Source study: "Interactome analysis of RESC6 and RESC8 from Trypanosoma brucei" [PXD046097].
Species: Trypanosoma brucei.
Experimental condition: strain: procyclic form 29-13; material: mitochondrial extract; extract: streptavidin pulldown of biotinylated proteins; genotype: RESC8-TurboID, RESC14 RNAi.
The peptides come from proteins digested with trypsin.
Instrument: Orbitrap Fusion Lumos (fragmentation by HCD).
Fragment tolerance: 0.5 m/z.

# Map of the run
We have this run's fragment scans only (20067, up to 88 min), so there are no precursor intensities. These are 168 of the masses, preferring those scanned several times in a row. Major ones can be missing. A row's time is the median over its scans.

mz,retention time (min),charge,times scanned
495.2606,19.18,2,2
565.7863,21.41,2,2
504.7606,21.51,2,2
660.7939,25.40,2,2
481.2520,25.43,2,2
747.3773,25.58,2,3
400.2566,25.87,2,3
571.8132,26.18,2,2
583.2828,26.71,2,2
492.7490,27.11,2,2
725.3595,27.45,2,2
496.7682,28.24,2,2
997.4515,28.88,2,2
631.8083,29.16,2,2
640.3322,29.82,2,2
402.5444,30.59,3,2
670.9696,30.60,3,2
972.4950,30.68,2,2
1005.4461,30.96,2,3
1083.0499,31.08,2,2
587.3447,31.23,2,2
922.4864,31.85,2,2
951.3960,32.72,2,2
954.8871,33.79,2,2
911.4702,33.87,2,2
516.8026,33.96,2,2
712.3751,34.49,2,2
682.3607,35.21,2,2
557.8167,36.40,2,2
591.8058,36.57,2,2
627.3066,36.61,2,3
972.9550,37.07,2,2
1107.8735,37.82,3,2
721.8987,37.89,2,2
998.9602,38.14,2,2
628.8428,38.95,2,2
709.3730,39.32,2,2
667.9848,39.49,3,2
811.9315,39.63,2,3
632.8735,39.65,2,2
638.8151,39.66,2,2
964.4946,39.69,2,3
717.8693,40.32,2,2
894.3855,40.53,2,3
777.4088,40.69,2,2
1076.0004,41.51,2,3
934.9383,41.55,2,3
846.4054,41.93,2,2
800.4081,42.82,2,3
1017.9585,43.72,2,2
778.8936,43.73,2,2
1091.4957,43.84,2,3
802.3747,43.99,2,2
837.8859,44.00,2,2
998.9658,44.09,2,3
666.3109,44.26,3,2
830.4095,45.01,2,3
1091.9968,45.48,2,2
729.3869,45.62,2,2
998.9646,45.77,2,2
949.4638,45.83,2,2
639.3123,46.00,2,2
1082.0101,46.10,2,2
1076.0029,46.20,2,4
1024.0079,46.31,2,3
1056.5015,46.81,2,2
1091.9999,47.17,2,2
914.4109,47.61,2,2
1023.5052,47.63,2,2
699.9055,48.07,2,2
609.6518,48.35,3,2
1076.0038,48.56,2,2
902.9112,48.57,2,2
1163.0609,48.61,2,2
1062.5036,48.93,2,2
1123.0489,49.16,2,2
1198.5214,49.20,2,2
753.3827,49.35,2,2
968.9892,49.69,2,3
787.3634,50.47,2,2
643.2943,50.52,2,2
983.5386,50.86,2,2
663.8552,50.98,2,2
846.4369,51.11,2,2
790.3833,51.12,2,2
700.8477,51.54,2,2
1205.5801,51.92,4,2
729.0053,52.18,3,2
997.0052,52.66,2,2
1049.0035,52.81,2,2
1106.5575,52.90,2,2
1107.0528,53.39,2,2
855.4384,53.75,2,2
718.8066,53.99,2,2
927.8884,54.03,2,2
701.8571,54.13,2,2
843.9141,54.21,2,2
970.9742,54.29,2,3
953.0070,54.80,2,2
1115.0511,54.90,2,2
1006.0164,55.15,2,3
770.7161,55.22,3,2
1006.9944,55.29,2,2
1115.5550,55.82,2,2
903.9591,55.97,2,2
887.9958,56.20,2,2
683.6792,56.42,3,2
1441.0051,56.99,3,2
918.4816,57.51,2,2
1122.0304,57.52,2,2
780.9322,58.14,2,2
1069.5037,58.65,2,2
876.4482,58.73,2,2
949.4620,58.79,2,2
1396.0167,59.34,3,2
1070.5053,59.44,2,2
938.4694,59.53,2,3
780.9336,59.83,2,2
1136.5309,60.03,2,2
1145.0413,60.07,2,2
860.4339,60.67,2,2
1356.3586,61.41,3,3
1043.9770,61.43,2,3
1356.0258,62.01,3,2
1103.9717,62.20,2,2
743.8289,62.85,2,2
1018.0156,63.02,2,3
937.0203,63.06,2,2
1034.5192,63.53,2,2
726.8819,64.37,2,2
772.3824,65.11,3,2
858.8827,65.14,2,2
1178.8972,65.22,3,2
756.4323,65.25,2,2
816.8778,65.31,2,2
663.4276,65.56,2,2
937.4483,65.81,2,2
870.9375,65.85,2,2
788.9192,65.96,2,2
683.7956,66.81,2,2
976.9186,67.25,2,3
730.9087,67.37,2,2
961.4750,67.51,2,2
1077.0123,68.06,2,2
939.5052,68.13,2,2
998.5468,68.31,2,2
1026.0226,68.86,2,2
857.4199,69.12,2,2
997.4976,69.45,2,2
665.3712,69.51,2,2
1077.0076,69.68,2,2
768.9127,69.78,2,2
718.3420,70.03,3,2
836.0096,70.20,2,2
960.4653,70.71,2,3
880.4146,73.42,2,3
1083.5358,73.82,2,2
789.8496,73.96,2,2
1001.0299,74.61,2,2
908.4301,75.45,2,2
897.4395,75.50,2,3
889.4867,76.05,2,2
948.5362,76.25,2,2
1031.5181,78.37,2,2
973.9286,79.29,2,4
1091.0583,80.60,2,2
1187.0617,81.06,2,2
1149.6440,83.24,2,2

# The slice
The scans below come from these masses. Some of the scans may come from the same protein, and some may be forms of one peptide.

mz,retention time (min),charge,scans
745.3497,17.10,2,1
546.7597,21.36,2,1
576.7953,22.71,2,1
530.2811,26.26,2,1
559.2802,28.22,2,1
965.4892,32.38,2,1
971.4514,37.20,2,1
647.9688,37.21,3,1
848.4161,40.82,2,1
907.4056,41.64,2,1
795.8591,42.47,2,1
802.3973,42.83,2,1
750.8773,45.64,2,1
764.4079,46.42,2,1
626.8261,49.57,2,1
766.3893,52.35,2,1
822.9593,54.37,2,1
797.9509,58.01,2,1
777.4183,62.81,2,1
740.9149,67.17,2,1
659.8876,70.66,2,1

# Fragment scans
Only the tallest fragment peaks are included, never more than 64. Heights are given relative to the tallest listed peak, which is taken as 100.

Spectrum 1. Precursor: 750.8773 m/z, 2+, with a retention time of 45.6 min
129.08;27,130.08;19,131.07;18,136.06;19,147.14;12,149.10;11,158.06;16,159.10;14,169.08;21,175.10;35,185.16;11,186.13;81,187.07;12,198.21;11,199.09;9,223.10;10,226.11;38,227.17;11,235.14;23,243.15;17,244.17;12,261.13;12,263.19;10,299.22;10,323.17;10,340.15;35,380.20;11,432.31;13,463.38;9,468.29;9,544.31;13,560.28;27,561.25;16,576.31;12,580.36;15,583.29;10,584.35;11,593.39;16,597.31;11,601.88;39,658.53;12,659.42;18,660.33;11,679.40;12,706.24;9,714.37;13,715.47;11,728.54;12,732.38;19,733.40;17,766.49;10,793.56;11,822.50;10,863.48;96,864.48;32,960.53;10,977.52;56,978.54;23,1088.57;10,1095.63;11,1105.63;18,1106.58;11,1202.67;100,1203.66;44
Plausible peptides:
1. ANLPQNPGEYLER	very strong, 99%
Source protein: Dynein heavy chain, putative (Tb08.28L1.260, Q57YY8)
Identified fragments: y10+ = 1202.67; y7+ = 863.48; b2+ = 186.13; y8+ = 977.52; y10+ 13C = 1203.66; y10++ = 601.88; y1+ = 175.10; y7+ 13C = 864.48; y8+ 13C = 978.54; b2-NH3+ = 169.08; imm(Y) = 136.06; y9+ = 1105.63; a2+ or y1-NH3+ = 158.06; y4+ = 580.36; y7++ = 432.31; y11++ = 658.53; y9+ 13C = 1106.58; y9-NH3+ = 1088.57; y6+ = 766.49; b3+ = 299.22; y8-NH3+ = 960.53

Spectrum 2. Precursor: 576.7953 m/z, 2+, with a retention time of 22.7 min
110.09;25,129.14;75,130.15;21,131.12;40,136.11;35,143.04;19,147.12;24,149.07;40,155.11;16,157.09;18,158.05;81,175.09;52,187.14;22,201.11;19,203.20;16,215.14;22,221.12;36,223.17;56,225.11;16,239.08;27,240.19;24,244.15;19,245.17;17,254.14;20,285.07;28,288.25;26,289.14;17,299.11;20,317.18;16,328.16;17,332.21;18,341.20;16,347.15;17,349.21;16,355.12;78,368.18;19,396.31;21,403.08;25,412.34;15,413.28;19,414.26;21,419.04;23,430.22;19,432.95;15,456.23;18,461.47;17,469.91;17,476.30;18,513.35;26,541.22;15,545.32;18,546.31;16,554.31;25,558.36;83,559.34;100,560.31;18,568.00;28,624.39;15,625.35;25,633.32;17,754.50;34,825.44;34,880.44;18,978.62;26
Plausible peptides:
1. VDLAEAHQNR	very strong, 99%
Source protein: Dynein heavy chain, putative (Tb08.28L1.260, Q57YY8)
Identified fragments: y1+ = 175.09; y6+ = 754.50; y7+ = 825.44; p-H2O++ = 568.00; b9+ = 978.62; imm(H) = 110.09; y4+ = 554.31; y5+ = 625.35; a2+ = 187.14; b2+ = 215.14; y7++ = 413.28; y1-H2O+ = 157.09; b3+ = 328.16; y8++ = 469.91

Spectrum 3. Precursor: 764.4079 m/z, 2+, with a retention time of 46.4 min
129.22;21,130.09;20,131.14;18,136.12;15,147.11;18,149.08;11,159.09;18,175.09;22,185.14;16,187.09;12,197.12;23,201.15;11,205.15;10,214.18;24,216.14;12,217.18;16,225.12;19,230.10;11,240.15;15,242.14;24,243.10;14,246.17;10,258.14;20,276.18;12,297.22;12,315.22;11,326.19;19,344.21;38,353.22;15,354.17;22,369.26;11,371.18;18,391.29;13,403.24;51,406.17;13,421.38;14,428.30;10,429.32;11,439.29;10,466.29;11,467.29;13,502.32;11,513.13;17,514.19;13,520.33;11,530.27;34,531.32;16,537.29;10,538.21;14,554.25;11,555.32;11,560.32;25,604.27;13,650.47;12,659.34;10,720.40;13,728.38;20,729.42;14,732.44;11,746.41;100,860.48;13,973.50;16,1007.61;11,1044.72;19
Plausible peptides:
1. QLELALQQNVDEK	very strong, 99%
Source protein: Dynein heavy chain, putative (Tb08.28L1.260, Q57YY8)
Identified fragments: a2+ = 214.18; b2+ = 242.14; b3-NH3+ = 354.17; y2-H2O+ = 258.14; b2-NH3+ = 225.12; y9+ = 1044.72; y1+ = 147.11; b3+ = 371.18; y8+ = 973.50; b3-H2O+ = 353.22; b5-NH3+ = 538.21; y3+ = 391.29; b4-NH3+ = 467.29; y5+ = 604.27; y7+ = 860.48; b6-H2O+ = 650.47; y2+ = 276.18; b5+ = 555.32; b4-H2O+ = 466.29; y6+ = 732.44; b5-H2O+ = 537.29

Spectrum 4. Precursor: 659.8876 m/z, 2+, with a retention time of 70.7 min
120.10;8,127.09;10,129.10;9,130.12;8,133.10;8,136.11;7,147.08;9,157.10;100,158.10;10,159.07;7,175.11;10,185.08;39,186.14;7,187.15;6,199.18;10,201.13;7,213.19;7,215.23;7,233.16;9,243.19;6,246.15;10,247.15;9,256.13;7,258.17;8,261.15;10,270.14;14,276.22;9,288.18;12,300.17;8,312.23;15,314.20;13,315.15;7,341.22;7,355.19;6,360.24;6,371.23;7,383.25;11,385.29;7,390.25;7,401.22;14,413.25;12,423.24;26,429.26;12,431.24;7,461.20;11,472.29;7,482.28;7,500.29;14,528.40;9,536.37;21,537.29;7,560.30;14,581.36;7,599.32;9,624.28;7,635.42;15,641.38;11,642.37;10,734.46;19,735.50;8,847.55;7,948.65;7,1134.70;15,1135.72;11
Plausible peptides:
1. AIADTIVVIFEK	very strong, 99%
Source protein: Dynein heavy chain, putative (Tb08.28L1.260, Q57YY8)
Identified fragments: a2+ = 157.10; b2+ = 185.08; y3+ = 423.24; y4+ = 536.37; y6+ = 734.46; y10+ = 1134.70; y5+ = 635.42; y10+ 13C = 1135.72; y1+ = 147.08; y2+ = 276.22; y1-H2O+ = 129.10; imm(F) = 120.10; y2-H2O+ = 258.17; y6+ 13C = 735.50; y4+ 13C = 537.29; b5+ = 472.29; y8+ = 948.65; y7+ = 847.55; b3+ = 256.13; b4+ = 371.23

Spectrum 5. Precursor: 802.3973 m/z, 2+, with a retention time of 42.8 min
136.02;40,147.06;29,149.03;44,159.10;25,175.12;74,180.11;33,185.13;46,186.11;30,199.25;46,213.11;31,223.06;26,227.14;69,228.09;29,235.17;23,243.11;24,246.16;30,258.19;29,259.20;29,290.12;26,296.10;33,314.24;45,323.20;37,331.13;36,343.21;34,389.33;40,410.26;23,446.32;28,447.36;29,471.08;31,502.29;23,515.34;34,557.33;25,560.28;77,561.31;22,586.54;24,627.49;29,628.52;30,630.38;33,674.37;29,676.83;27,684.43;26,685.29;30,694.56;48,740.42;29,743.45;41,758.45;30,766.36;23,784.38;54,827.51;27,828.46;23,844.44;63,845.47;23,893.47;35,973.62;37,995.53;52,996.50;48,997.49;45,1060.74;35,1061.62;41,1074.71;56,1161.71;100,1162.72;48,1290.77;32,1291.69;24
Plausible peptides:
1. ESPESTETIQLVDR	very strong, 99%
Source protein: Dynein heavy chain, putative (Tb08.28L1.260, Q57YY8)
Identified fragments: y10+ = 1161.71; y1+ = 175.12; y7+ = 844.44; y9+ = 1074.71; y10+ 13C = 1162.72; y12++ = 694.56; b2-H2O+ = 199.25; b3+ = 314.24; y6+ = 743.45; y3+ = 389.33; y8+ = 973.62; y5+ = 630.38; y11+ = 1290.77; y7-NH3+ = 827.51; y2+ = 290.12; y11+ 13C = 1291.69; y4+ or a5+ = 502.29; y7+ 13C = 845.47

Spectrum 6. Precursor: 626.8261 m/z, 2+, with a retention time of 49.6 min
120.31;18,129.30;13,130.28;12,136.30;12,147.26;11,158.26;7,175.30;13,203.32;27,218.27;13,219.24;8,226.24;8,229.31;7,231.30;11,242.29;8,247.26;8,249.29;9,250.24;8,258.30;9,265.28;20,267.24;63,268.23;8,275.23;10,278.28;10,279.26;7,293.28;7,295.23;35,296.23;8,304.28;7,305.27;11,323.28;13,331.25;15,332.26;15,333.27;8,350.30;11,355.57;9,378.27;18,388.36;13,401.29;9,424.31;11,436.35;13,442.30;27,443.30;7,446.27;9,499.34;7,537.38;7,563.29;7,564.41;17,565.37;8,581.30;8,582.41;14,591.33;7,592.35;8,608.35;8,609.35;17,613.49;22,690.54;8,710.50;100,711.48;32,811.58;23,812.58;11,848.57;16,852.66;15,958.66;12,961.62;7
Plausible peptides:
1. M[+15.9949]FFTPPQLQK	very strong, 99%
Source protein: Fatty acid elongase 1 (ELO1, Q57UP8)
Identified fragments: y6+ = 710.50; a2+ = 267.24; b2+ = 295.23; y6+ 13C = 711.48; b3+ = 442.30; y7+ = 811.58; y5+ = 613.49; imm(F) = 120.31; y3+ = 388.36; y8+ = 958.66; y1+ = 147.26; b3-H2O+ = 424.31; y7+ 13C = 812.58; y2+ = 275.23; b8-NH3+ = 961.62; b3+ 13C = 443.30; y4-NH3+ = 499.34

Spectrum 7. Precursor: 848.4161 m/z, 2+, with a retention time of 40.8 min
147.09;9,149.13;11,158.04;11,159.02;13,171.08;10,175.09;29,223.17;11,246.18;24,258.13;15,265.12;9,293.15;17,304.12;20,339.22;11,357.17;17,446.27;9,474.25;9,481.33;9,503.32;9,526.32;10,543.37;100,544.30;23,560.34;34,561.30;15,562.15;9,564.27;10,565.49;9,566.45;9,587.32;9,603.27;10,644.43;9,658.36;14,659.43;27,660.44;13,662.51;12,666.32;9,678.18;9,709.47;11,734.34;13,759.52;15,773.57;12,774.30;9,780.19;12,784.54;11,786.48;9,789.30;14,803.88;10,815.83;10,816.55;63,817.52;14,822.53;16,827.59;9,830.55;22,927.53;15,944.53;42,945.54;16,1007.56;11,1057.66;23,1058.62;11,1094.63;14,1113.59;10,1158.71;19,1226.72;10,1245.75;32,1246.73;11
Plausible peptides:
1. GTYESTLQGTDPTGLR	very strong, 99%
Source protein: Uncharacterized protein (Tb11.02.1500, Q386B4)
Identified fragments: y5+ = 543.37; y8+ = 816.55; y9+ = 944.53; y12+ = 1245.75; y1+ = 175.09; y10+ = 1057.66; y5+ 13C = 544.30; b3-H2O+ = 304.12; y11+ = 1158.71; y9+ 13C = 945.54; y7+ = 759.52; y9-NH3+ = 927.53; y6+ = 658.36; y8+ 13C = 817.52; b2+ = 159.02; b7-H2O+ = 734.34; y10+ 13C = 1058.62; y12+ 13C = 1246.73; y4+ = 446.27

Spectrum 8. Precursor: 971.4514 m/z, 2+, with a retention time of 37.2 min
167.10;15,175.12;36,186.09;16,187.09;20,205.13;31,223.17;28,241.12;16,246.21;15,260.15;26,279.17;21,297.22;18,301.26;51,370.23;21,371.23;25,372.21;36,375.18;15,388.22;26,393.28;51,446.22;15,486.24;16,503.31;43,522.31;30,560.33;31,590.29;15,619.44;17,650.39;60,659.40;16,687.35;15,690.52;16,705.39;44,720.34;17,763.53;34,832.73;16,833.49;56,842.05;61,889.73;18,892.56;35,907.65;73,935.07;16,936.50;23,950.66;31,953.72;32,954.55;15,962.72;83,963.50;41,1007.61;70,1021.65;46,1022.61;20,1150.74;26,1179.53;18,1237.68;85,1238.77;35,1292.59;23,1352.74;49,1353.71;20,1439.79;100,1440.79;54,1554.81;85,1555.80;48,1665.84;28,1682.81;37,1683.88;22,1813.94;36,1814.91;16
Plausible peptides:
1. KMQDSDSEEEIKEAFR	very strong, 99%
Source protein: Calmodulin (P69097)
Identified fragments: y12+ = 1439.79; y13+ = 1554.81; y10+ = 1237.68; p-H2O++ = 962.72; y15++ = 907.65; y14++ = 842.05; y5+ = 650.39; y12+ 13C = 1440.79; y3+ = 393.28; y11+ = 1352.74; y13+ 13C = 1555.80; y8+ = 1021.65; b6+ = 705.39; b4+ = 503.31; y14+ = 1682.81; y1+ = 175.12; y15+ = 1813.94; y10+ 13C = 1238.77; y7+ = 892.56; y6+ = 763.53; y4+ = 522.31; y14-NH3+ = 1665.84; b2+ = 260.15; y9+ = 1150.74; b3+ = 388.22; b3-NH3+ = 371.23; b11+ = 1292.59; y14+ 13C = 1683.88; b3-H2O+ = 370.23; y8+ 13C = 1022.61; y11+ 13C = 1353.71; b10+ = 1179.53; y12++ = 720.34; y10++ = 619.44; y15+ 13C = 1814.91; b4-NH3+ = 486.24; b5+ = 590.29; b6-H2O+ = 687.35

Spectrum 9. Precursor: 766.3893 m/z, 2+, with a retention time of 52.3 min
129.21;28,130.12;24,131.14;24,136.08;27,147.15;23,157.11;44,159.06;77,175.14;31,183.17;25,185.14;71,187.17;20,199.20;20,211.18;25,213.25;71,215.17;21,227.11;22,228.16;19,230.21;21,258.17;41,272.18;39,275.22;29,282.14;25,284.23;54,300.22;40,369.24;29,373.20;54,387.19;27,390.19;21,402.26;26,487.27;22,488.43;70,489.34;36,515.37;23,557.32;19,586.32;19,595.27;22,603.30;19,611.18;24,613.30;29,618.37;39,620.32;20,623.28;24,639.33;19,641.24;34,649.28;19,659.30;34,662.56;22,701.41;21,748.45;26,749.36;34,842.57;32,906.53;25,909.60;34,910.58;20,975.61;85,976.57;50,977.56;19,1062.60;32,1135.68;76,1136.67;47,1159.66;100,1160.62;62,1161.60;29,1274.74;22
Plausible peptides:
1. TGVDPSPLFEVDGAK	very strong, 99%
Source protein: leucine--tRNA ligase (Tb11.02.1210, Q386D9)
Identified fragments: y11+ = 1159.66; y9+ = 975.61; b2+ = 159.06; y9++ = 488.43; y11+ 13C = 1160.62; b4+ = 373.20; y9+ 13C = 976.57; b3+ = 258.17; y6+ = 618.37; y5+ = 489.34; y10+ = 1062.60; y3+ = 275.22; y1-H2O+ = 129.21; y7-NH3+ = 748.45; a2+ = 131.14; y1+ = 147.15; y12+ = 1274.74; a3+ = 230.21; y4+ = 390.19; b6+ = 557.32

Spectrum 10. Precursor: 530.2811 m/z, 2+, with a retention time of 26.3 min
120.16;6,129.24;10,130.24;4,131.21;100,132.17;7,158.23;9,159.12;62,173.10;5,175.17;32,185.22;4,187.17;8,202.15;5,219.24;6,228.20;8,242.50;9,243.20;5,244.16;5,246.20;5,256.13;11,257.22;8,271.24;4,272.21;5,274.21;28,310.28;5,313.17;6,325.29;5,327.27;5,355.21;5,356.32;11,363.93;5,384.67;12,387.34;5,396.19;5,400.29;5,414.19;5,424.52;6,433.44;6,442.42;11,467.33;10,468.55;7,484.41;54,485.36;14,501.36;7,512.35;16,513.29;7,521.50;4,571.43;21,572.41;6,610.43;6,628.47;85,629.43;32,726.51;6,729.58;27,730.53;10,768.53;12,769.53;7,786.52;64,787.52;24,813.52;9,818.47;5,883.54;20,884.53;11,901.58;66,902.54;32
Plausible peptides:
1. SADGTGSPIVR	strong, 90%
Source protein: Fatty acid elongase 1 (ELO1, Q57UP8)
Identified fragments: a2+ = 131.21; y6+ = 628.47; y9+ = 901.58; y8+ = 786.52; b2+ = 159.12; y4+ = 484.41; y6+ 13C = 629.43; y1+ = 175.17; y9+ 13C = 902.54; b3+ or y2+ = 274.21; y7+ = 729.58; y8+ 13C = 787.52; y5+ = 571.43; y9-H2O+ = 883.54; y4+ 13C = 485.36; y8-H2O+ = 768.53; y7-H2O++ = 356.32; y9-H2O++ = 442.42; b3-H2O+ = 256.13; y7+ 13C = 730.53; y4-NH3+ = 467.33; y1-NH3+ = 158.23; y6-H2O+ = 610.43; y5+ 13C = 572.41; b4-H2O+ = 313.17; a3+ = 246.20; y3+ = 387.34; b5-H2O+ = 414.19; p-H2O++ = 521.50

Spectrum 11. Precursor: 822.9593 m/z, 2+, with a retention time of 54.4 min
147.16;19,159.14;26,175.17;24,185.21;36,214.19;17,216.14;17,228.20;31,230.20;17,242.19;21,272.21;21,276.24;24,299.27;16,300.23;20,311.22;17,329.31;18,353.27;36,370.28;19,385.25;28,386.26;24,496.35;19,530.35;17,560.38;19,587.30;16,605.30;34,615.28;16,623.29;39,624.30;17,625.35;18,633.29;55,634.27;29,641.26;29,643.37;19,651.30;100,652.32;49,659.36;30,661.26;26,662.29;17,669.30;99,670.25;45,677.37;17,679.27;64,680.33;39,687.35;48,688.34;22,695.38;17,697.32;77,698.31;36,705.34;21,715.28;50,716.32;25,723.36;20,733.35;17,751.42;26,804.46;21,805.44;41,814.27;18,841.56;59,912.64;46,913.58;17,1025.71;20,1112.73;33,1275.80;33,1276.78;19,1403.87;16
Plausible peptides:
1. QLQYSIAPTLLQNR	very strong, 99%
Source protein: Dynein heavy chain, putative (Tb08.28L1.260, Q57YY8)
Identified fragments: y7+ = 841.56; y8+ = 912.64; b3-NH3+ = 353.27; y11+ = 1275.80; y10+ = 1112.73; y1+ = 175.17; a6+ = 705.34; b7+ = 804.46; y2-NH3+ = 272.21; b2+ = 242.19; y9+ = 1025.71; y11+ 13C = 1276.78; y5+ = 643.37; b3+ = 370.28; y5-H2O+ = 625.35; p-H2O++ = 814.27; y4+ = 530.35; a2+ = 214.19; y8+ 13C = 913.58; b6+ = 733.35; y12+ = 1403.87

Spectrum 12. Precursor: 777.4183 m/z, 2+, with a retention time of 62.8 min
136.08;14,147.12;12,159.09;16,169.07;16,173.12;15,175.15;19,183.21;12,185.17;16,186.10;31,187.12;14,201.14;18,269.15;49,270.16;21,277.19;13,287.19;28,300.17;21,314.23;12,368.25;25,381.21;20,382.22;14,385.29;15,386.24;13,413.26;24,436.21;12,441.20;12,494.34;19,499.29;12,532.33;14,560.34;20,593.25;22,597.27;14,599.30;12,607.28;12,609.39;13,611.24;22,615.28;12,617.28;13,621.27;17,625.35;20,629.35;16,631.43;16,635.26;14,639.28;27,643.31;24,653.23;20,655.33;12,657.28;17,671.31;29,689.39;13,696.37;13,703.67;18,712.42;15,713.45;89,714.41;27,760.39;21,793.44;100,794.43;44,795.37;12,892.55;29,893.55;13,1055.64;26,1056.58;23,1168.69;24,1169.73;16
Plausible peptides:
1. GQTVLYVPSDLFSK	very strong, 99%
Source protein: Dynein heavy chain, putative (Tb08.28L1.260, Q57YY8)
Identified fragments: y7+ = 793.44; b3-H2O+ = 269.15; y7+ 13C = 794.43; b2+ = 186.10; y8+ = 892.55; b3+ = 287.19; y9+ = 1055.64; b4-H2O+ = 368.25; y10+ = 1168.69; y3+ = 381.21; y4+ = 494.34; y10+ 13C = 1169.73; b2-NH3+ = 169.07; imm(Y) = 136.08; b4+ = 386.24; y5+ = 609.39; y8+ 13C = 893.55; y6+ = 696.37; b5+ = 499.29; y1+ = 147.12

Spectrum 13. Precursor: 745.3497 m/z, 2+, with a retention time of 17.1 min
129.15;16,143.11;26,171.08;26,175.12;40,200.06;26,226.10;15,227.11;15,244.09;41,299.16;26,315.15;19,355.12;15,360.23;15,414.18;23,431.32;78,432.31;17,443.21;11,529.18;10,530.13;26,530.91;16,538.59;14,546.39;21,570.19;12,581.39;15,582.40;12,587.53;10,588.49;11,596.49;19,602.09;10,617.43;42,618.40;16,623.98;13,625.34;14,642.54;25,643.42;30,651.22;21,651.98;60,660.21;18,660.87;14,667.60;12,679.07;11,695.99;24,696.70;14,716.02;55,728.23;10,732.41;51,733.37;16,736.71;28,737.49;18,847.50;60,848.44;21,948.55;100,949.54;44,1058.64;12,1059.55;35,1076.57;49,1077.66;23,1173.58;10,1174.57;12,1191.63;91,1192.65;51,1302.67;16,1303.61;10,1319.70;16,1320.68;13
Plausible peptides:
1. VAQDQTDDADAGKR	very strong, 99%
Source protein: Dynein heavy chain, putative (Tb08.28L1.260, Q57YY8)
Identified fragments: y9+ = 948.55; y11+ = 1191.63; y4+ = 431.32; y8+ = 847.50; y7+ = 732.41; y11+ 13C = 1192.65; y10+ = 1076.57; y9+ 13C = 949.54; y6+ = 617.43; y1+ = 175.12; b10+ = 1059.55; b6+ = 643.42; b3+ = 299.16; a2+ = 143.11; b2+ = 171.08; y13++ = 695.99; b4+ = 414.18; y10+ 13C = 1077.66; y5+ = 546.39; y8+ 13C = 848.44; y11++ = 596.49; y4+ 13C = 432.31; y12+ = 1319.70; y12-NH3+ = 1302.67; y6+ 13C = 618.40; y7+ 13C = 733.37; y3+ = 360.23; b6-H2O+ = 625.34; y12+ 13C = 1320.68; y11-NH3+ = 1174.57; y12-NH3+ 13C = 1303.61; y11-H2O+ = 1173.58

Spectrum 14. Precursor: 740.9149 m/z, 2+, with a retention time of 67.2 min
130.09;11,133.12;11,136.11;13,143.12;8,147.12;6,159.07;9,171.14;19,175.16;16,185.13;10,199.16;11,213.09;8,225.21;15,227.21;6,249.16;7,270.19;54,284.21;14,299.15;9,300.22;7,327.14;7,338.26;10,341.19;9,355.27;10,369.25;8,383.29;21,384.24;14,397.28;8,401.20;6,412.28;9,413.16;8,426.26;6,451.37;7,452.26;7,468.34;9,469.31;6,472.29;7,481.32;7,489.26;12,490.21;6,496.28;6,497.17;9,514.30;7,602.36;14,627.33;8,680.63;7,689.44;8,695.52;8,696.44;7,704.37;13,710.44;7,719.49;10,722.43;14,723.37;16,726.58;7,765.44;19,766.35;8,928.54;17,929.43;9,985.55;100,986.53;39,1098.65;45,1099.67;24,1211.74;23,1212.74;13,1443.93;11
Plausible peptides:
1. GLVLLGYYIANER	very strong, 99%
Source protein: MPN domain-containing protein (Tb08.29O9.280, Q580G6)
Identified fragments: y8+ = 985.55; b3+ = 270.19; y9+ = 1098.65; y8+ 13C = 986.53; y9+ 13C = 1099.67; y10+ = 1211.74; b4+ = 383.29; y6+ = 765.44; b2+ = 171.14; y7+ = 928.54; y1+ = 175.16; y5+ = 602.36; y10+ 13C = 1212.74; imm(Y) = 136.11; y4+ = 489.26; a4+ = 355.27; a5+ = 468.34; y7+ 13C = 929.43; y6+ 13C = 766.35; a2+ = 143.12; y4-NH3+ = 472.29; b5+ = 496.28; y3-NH3+ = 401.20

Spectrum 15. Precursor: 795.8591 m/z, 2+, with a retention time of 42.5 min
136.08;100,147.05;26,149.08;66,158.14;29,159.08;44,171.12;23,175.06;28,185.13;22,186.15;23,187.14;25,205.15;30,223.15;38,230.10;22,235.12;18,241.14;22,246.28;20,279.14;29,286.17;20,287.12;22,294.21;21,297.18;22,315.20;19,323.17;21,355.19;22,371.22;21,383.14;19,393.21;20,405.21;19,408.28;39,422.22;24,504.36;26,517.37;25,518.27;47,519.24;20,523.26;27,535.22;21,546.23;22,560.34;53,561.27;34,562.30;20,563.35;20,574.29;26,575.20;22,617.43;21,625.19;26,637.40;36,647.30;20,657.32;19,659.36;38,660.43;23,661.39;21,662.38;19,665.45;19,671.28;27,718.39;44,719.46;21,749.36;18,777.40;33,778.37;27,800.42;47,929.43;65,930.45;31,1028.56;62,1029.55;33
Plausible peptides:
1. IGDNYVEYNDNFK	very strong, 99%
Source protein: Dynein heavy chain, putative (Tb08.28L1.260, Q57YY8)
Identified fragments: imm(Y) = 136.08; y7+ = 929.43; y8+ = 1028.56; y6+ = 800.42; y3+ = 408.28; y5+ = 637.40; y8+ 13C = 1029.55; y7+ 13C = 930.45; y4+ = 523.26; y1+ = 147.05; b2+ = 171.12; b5-NH3+ = 546.23; a5+ = 535.22; y2+ = 294.21; b5+ = 563.35; b3+ = 286.17; b4-NH3+ = 383.14

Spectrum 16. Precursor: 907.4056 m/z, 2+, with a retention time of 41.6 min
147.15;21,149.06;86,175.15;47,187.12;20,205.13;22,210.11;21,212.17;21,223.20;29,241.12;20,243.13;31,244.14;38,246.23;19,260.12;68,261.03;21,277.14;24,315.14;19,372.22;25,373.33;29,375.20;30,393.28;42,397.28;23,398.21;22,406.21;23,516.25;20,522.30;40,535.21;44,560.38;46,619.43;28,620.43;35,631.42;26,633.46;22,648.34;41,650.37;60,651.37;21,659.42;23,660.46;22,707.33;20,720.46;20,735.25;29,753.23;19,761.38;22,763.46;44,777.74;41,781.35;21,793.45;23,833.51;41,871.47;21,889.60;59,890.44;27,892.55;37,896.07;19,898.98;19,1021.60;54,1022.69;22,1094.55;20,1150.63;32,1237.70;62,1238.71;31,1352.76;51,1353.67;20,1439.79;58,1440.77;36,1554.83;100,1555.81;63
Relative to scan 8, the neutral mass is about 128.09 Da lighter. The peaks in common include that scan's y8+, y9+, y10+, y10++, y11+, y12+, y12++ and y13+. Shifted by that mass: that scan's b3+ to 260.12 (b2+ here), b4+ to 375.20 (b3+ here).
Plausible peptides:
1. MQDSDSEEEIKEAFR	very strong, 99%
Source protein: Calmodulin (P69097)
Identified fragments: y13+ = 1554.83; b2+ = 260.12; y13+ 13C = 1555.81; y10+ = 1237.70; y5+ = 650.37; y12+ = 1439.79; y8+ = 1021.60; y11+ = 1352.76; y1+ = 175.15; y6+ = 763.46; y3+ = 393.28; y4+ = 522.30; y7+ = 892.55; y12+ 13C = 1440.77; y9+ = 1150.63; y10+ 13C = 1238.71; b2-NH3+ = 243.13; b3+ = 375.20; y10++ = 619.43; b7+ = 793.45; y8+ 13C = 1022.69; y5-NH3+ = 633.46; y5+ 13C = 651.37; y12++ = 720.46; y11+ 13C = 1353.67

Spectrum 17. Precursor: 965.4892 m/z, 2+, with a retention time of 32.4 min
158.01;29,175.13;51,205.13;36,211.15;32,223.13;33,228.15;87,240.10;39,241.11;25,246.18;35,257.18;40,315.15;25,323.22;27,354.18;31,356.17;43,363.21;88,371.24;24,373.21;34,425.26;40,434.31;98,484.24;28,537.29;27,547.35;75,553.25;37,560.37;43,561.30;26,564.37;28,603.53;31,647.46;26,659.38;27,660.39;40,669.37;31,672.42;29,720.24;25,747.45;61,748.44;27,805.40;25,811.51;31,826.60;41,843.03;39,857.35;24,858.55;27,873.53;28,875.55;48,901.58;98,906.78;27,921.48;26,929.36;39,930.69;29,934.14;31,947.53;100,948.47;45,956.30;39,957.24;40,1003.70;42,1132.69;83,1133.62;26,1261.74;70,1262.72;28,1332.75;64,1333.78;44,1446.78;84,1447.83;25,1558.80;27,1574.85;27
Plausible peptides:
1. VQQQNAEEQQSLLASEK	very strong, 99%
Source protein: Dynein heavy chain, putative (Tb08.28L1.260, Q57YY8)
Identified fragments: y4+ = 434.31; y3+ = 363.21; b2+ = 228.15; y13+ = 1446.78; y10+ = 1132.69; y5+ = 547.35; y11+ = 1261.74; y12+ = 1332.75; y7+ = 747.45; y8+ = 875.55; y12+ 13C = 1333.78; b3+ = 356.17; y9+ = 1003.70; y6+ = 660.39; p-H2O++ = 956.30; b2-NH3+ = 211.15; b6+ = 669.37; y11+ 13C = 1262.72; b4+ = 484.24; y7+ 13C = 748.44; y8-NH3+ = 858.55; y14+ = 1574.85; y10+ 13C = 1133.62; y13+ 13C = 1447.83

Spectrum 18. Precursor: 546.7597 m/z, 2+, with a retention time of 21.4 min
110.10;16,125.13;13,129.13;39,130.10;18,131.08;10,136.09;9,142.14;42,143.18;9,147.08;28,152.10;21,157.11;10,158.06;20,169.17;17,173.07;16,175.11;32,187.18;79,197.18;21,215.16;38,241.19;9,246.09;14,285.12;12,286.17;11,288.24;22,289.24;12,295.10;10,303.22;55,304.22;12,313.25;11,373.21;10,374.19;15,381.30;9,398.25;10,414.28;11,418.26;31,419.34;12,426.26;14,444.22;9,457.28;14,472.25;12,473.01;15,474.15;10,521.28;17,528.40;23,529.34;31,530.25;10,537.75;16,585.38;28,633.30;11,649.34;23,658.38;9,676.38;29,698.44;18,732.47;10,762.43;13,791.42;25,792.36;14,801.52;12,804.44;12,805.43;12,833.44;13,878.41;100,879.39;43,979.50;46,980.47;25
Plausible peptides:
1. LTSDEEDGVK	very strong, 99%
Source protein: Amino acid transporter, putative (Tb11.01.7590, Q381J1)
Identified fragments: y8+ = 878.41; a2+ = 187.18; y3+ = 303.22; y9+ = 979.50; y8+ 13C = 879.39; y1-H2O+ = 129.13; b2+ = 215.16; y4+ = 418.26; y6+ = 676.38; y1+ = 147.08; y7+ = 791.42; y9+ 13C = 980.47; b2-H2O+ = 197.18; p-H2O++ = 537.75; y7+ 13C = 792.36; y2+ = 246.09; y4+ 13C = 419.34; y6-H2O+ = 658.38

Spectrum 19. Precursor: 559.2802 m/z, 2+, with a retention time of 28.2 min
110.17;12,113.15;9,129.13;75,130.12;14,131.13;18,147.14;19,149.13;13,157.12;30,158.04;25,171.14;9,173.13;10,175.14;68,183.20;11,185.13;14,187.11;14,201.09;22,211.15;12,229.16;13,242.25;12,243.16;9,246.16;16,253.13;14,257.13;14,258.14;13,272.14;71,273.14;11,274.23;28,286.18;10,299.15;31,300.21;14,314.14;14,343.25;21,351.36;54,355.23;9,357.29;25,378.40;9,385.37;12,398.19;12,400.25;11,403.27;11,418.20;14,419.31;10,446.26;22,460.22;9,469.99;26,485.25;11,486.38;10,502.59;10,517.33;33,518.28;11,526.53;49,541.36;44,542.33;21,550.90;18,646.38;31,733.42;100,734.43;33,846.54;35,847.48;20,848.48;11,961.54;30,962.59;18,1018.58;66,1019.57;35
Plausible peptides:
1. VGDLSENEVR	very strong, 99%
Source protein: SET domain-containing protein (Tb10.70.3640, Q38BM6)
Identified fragments: y6+ = 733.42; a2+ = 129.13; b3+ = 272.14; y1+ = 175.14; y9+ = 1018.58; y9+ 13C = 1019.57; y7+ = 846.54; y4+ = 517.33; y6+ 13C = 734.43; y5+ = 646.38; y8+ = 961.54; b2+ = 157.12; y2+ = 274.23; a4+ = 357.29; y7+ 13C = 847.48; y8+ 13C = 962.59; b4+ or y3-H2O+ = 385.37; y4+ 13C = 518.28; y3+ = 403.27

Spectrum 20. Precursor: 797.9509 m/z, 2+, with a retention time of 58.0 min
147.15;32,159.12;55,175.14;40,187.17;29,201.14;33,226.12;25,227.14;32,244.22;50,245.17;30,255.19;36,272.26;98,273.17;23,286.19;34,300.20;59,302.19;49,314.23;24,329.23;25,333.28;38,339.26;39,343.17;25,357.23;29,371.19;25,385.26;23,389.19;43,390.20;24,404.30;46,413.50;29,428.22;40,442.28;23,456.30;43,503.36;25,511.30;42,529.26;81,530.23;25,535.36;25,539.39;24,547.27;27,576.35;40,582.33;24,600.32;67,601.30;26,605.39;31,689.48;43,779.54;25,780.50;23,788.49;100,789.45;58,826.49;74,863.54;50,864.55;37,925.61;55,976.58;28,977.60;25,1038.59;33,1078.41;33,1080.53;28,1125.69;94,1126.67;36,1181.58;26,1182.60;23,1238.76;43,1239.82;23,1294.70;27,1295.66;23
Plausible peptides:
1. AATLLSLVHIGESQR	very strong, 99%
Source protein: Uncharacterized protein (Tb08.26E13.480, Q57X07)
Identified fragments: y10+ = 1125.69; y7+ = 826.49; y8+ = 925.61; b3+ = 244.22; y11+ = 1238.76; y6+ = 689.48; y5+ = 576.35; y1+ = 175.14; b4-H2O+ = 339.26; y10+ 13C = 1126.67; y9+ = 1038.59; b4+ = 357.23; a4+ = 329.23; b3-H2O+ = 226.12; b6-H2O+ = 539.39; a5+ = 442.28; y11+ 13C = 1239.82

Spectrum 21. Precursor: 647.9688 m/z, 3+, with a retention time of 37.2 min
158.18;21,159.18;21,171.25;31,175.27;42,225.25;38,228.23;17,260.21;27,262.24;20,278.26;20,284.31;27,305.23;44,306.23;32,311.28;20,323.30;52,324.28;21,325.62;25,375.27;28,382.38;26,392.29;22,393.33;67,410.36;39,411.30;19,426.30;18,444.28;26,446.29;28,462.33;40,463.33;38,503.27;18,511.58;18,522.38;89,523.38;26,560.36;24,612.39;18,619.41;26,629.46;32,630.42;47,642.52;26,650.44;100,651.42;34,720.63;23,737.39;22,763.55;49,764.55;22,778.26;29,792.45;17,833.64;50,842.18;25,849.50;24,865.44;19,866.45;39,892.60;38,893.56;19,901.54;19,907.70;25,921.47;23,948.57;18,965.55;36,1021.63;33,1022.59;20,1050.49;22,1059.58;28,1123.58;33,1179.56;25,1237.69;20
The same neutral mass as scan 8, at another charge and at about the same time. Shared peaks include that scan's y6+, y7+, y8+, y10+, y10++, y12++, y14++ and y15++.
Plausible peptides:
1. KMQDSDSEEEIKEAFR	very strong, 99%
Source protein: Calmodulin (P69097)
Identified fragments: y5+ = 650.44; y4+ = 522.38; y3+ = 393.33; y6+ = 763.55; y2-NH3+ = 305.23; y1+ = 175.27; y7+ = 892.60; y5+ 13C = 651.42; y8+ = 1021.63; y13++ = 778.26; y3-H2O+ = 375.27; b2+ = 260.21; y4+ 13C = 523.38; y6++ = 382.38; y10++ = 619.41; y15++ = 907.70; b10+ = 1179.56; y14++ = 842.18; b8+ = 921.47; y12++ = 720.63; y6+ 13C = 764.55; b9+ = 1050.49; y1-NH3+ = 158.18; y10+ = 1237.69; y8+ 13C = 1022.59; y7+ 13C = 893.56; b4+ = 503.27; y8++ = 511.58; b7+ = 792.45

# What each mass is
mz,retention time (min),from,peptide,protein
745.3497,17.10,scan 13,VAQDQTDDADAGKR,Tb08.28L1.260
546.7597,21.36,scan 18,LTSDEEDGVK,"Amino acid transporter, putative (Q381J1)"
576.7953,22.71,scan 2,VDLAEAHQNR,Tb08.28L1.260
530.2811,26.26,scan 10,SADGTGSPIVR,ELO1
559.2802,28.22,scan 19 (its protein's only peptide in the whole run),VGDLSENEVR,SET domain-containing protein (Q38BM6) (rests on one peptide)
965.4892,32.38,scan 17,VQQQNAEEQQSLLASEK,Tb08.28L1.260
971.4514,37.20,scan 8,KMQDSDSEEEIKEAFR,Calmodulin (P69097)
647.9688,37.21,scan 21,KMQDSDSEEEIKEAFR,Calmodulin (P69097)
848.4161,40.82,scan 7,GTYESTLQGTDPTGLR,Uncharacterized protein (Q386B4)
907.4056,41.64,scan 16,MQDSDSEEEIKEAFR,Calmodulin (P69097)
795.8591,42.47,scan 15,IGDNYVEYNDNFK,Tb08.28L1.260
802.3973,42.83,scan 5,ESPESTETIQLVDR,Tb08.28L1.260
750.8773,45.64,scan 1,ANLPQNPGEYLER,Tb08.28L1.260
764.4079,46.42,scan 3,QLELALQQNVDEK,Tb08.28L1.260
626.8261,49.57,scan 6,M[+15.9949]FFTPPQLQK,ELO1
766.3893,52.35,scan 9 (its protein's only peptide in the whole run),TGVDPSPLFEVDGAK,leucine--tRNA ligase (Q386D9) (rests on one peptide)
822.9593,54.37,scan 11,QLQYSIAPTLLQNR,Tb08.28L1.260
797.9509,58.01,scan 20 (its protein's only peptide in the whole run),AATLLSLVHIGESQR,Tb08.26E13.480 (rests on one peptide)
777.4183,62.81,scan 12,GQTVLYVPSDLFSK,Tb08.28L1.260
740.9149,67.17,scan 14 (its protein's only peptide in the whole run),GLVLLGYYIANER,Tb08.29O9.280 (rests on one peptide)
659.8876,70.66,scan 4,AIADTIVVIFEK,Tb08.28L1.260

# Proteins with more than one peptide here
- Scans 1, 2, 3, 4, 5, 11, 12, 13, 15 and 17: 10 peptides of Dynein heavy chain, putative (Tb08.28L1.260, Q57YY8). These scans cover residues 154-167, 196-219, 698-711, 729-741, 886-897, 1051-1064, 3276-3292, 3477-3489 and 3696-3708 of its 4674 residues.
- Scans 6 and 10: 2 peptides of Fatty acid elongase 1 (ELO1, Q57UP8). These scans cover residues 1-10 and 66-76 of its 305 residues.
- Scans 8, 16 and 21: 2 peptides of Calmodulin (P69097). These scans cover residues 76-91 of its 149 residues.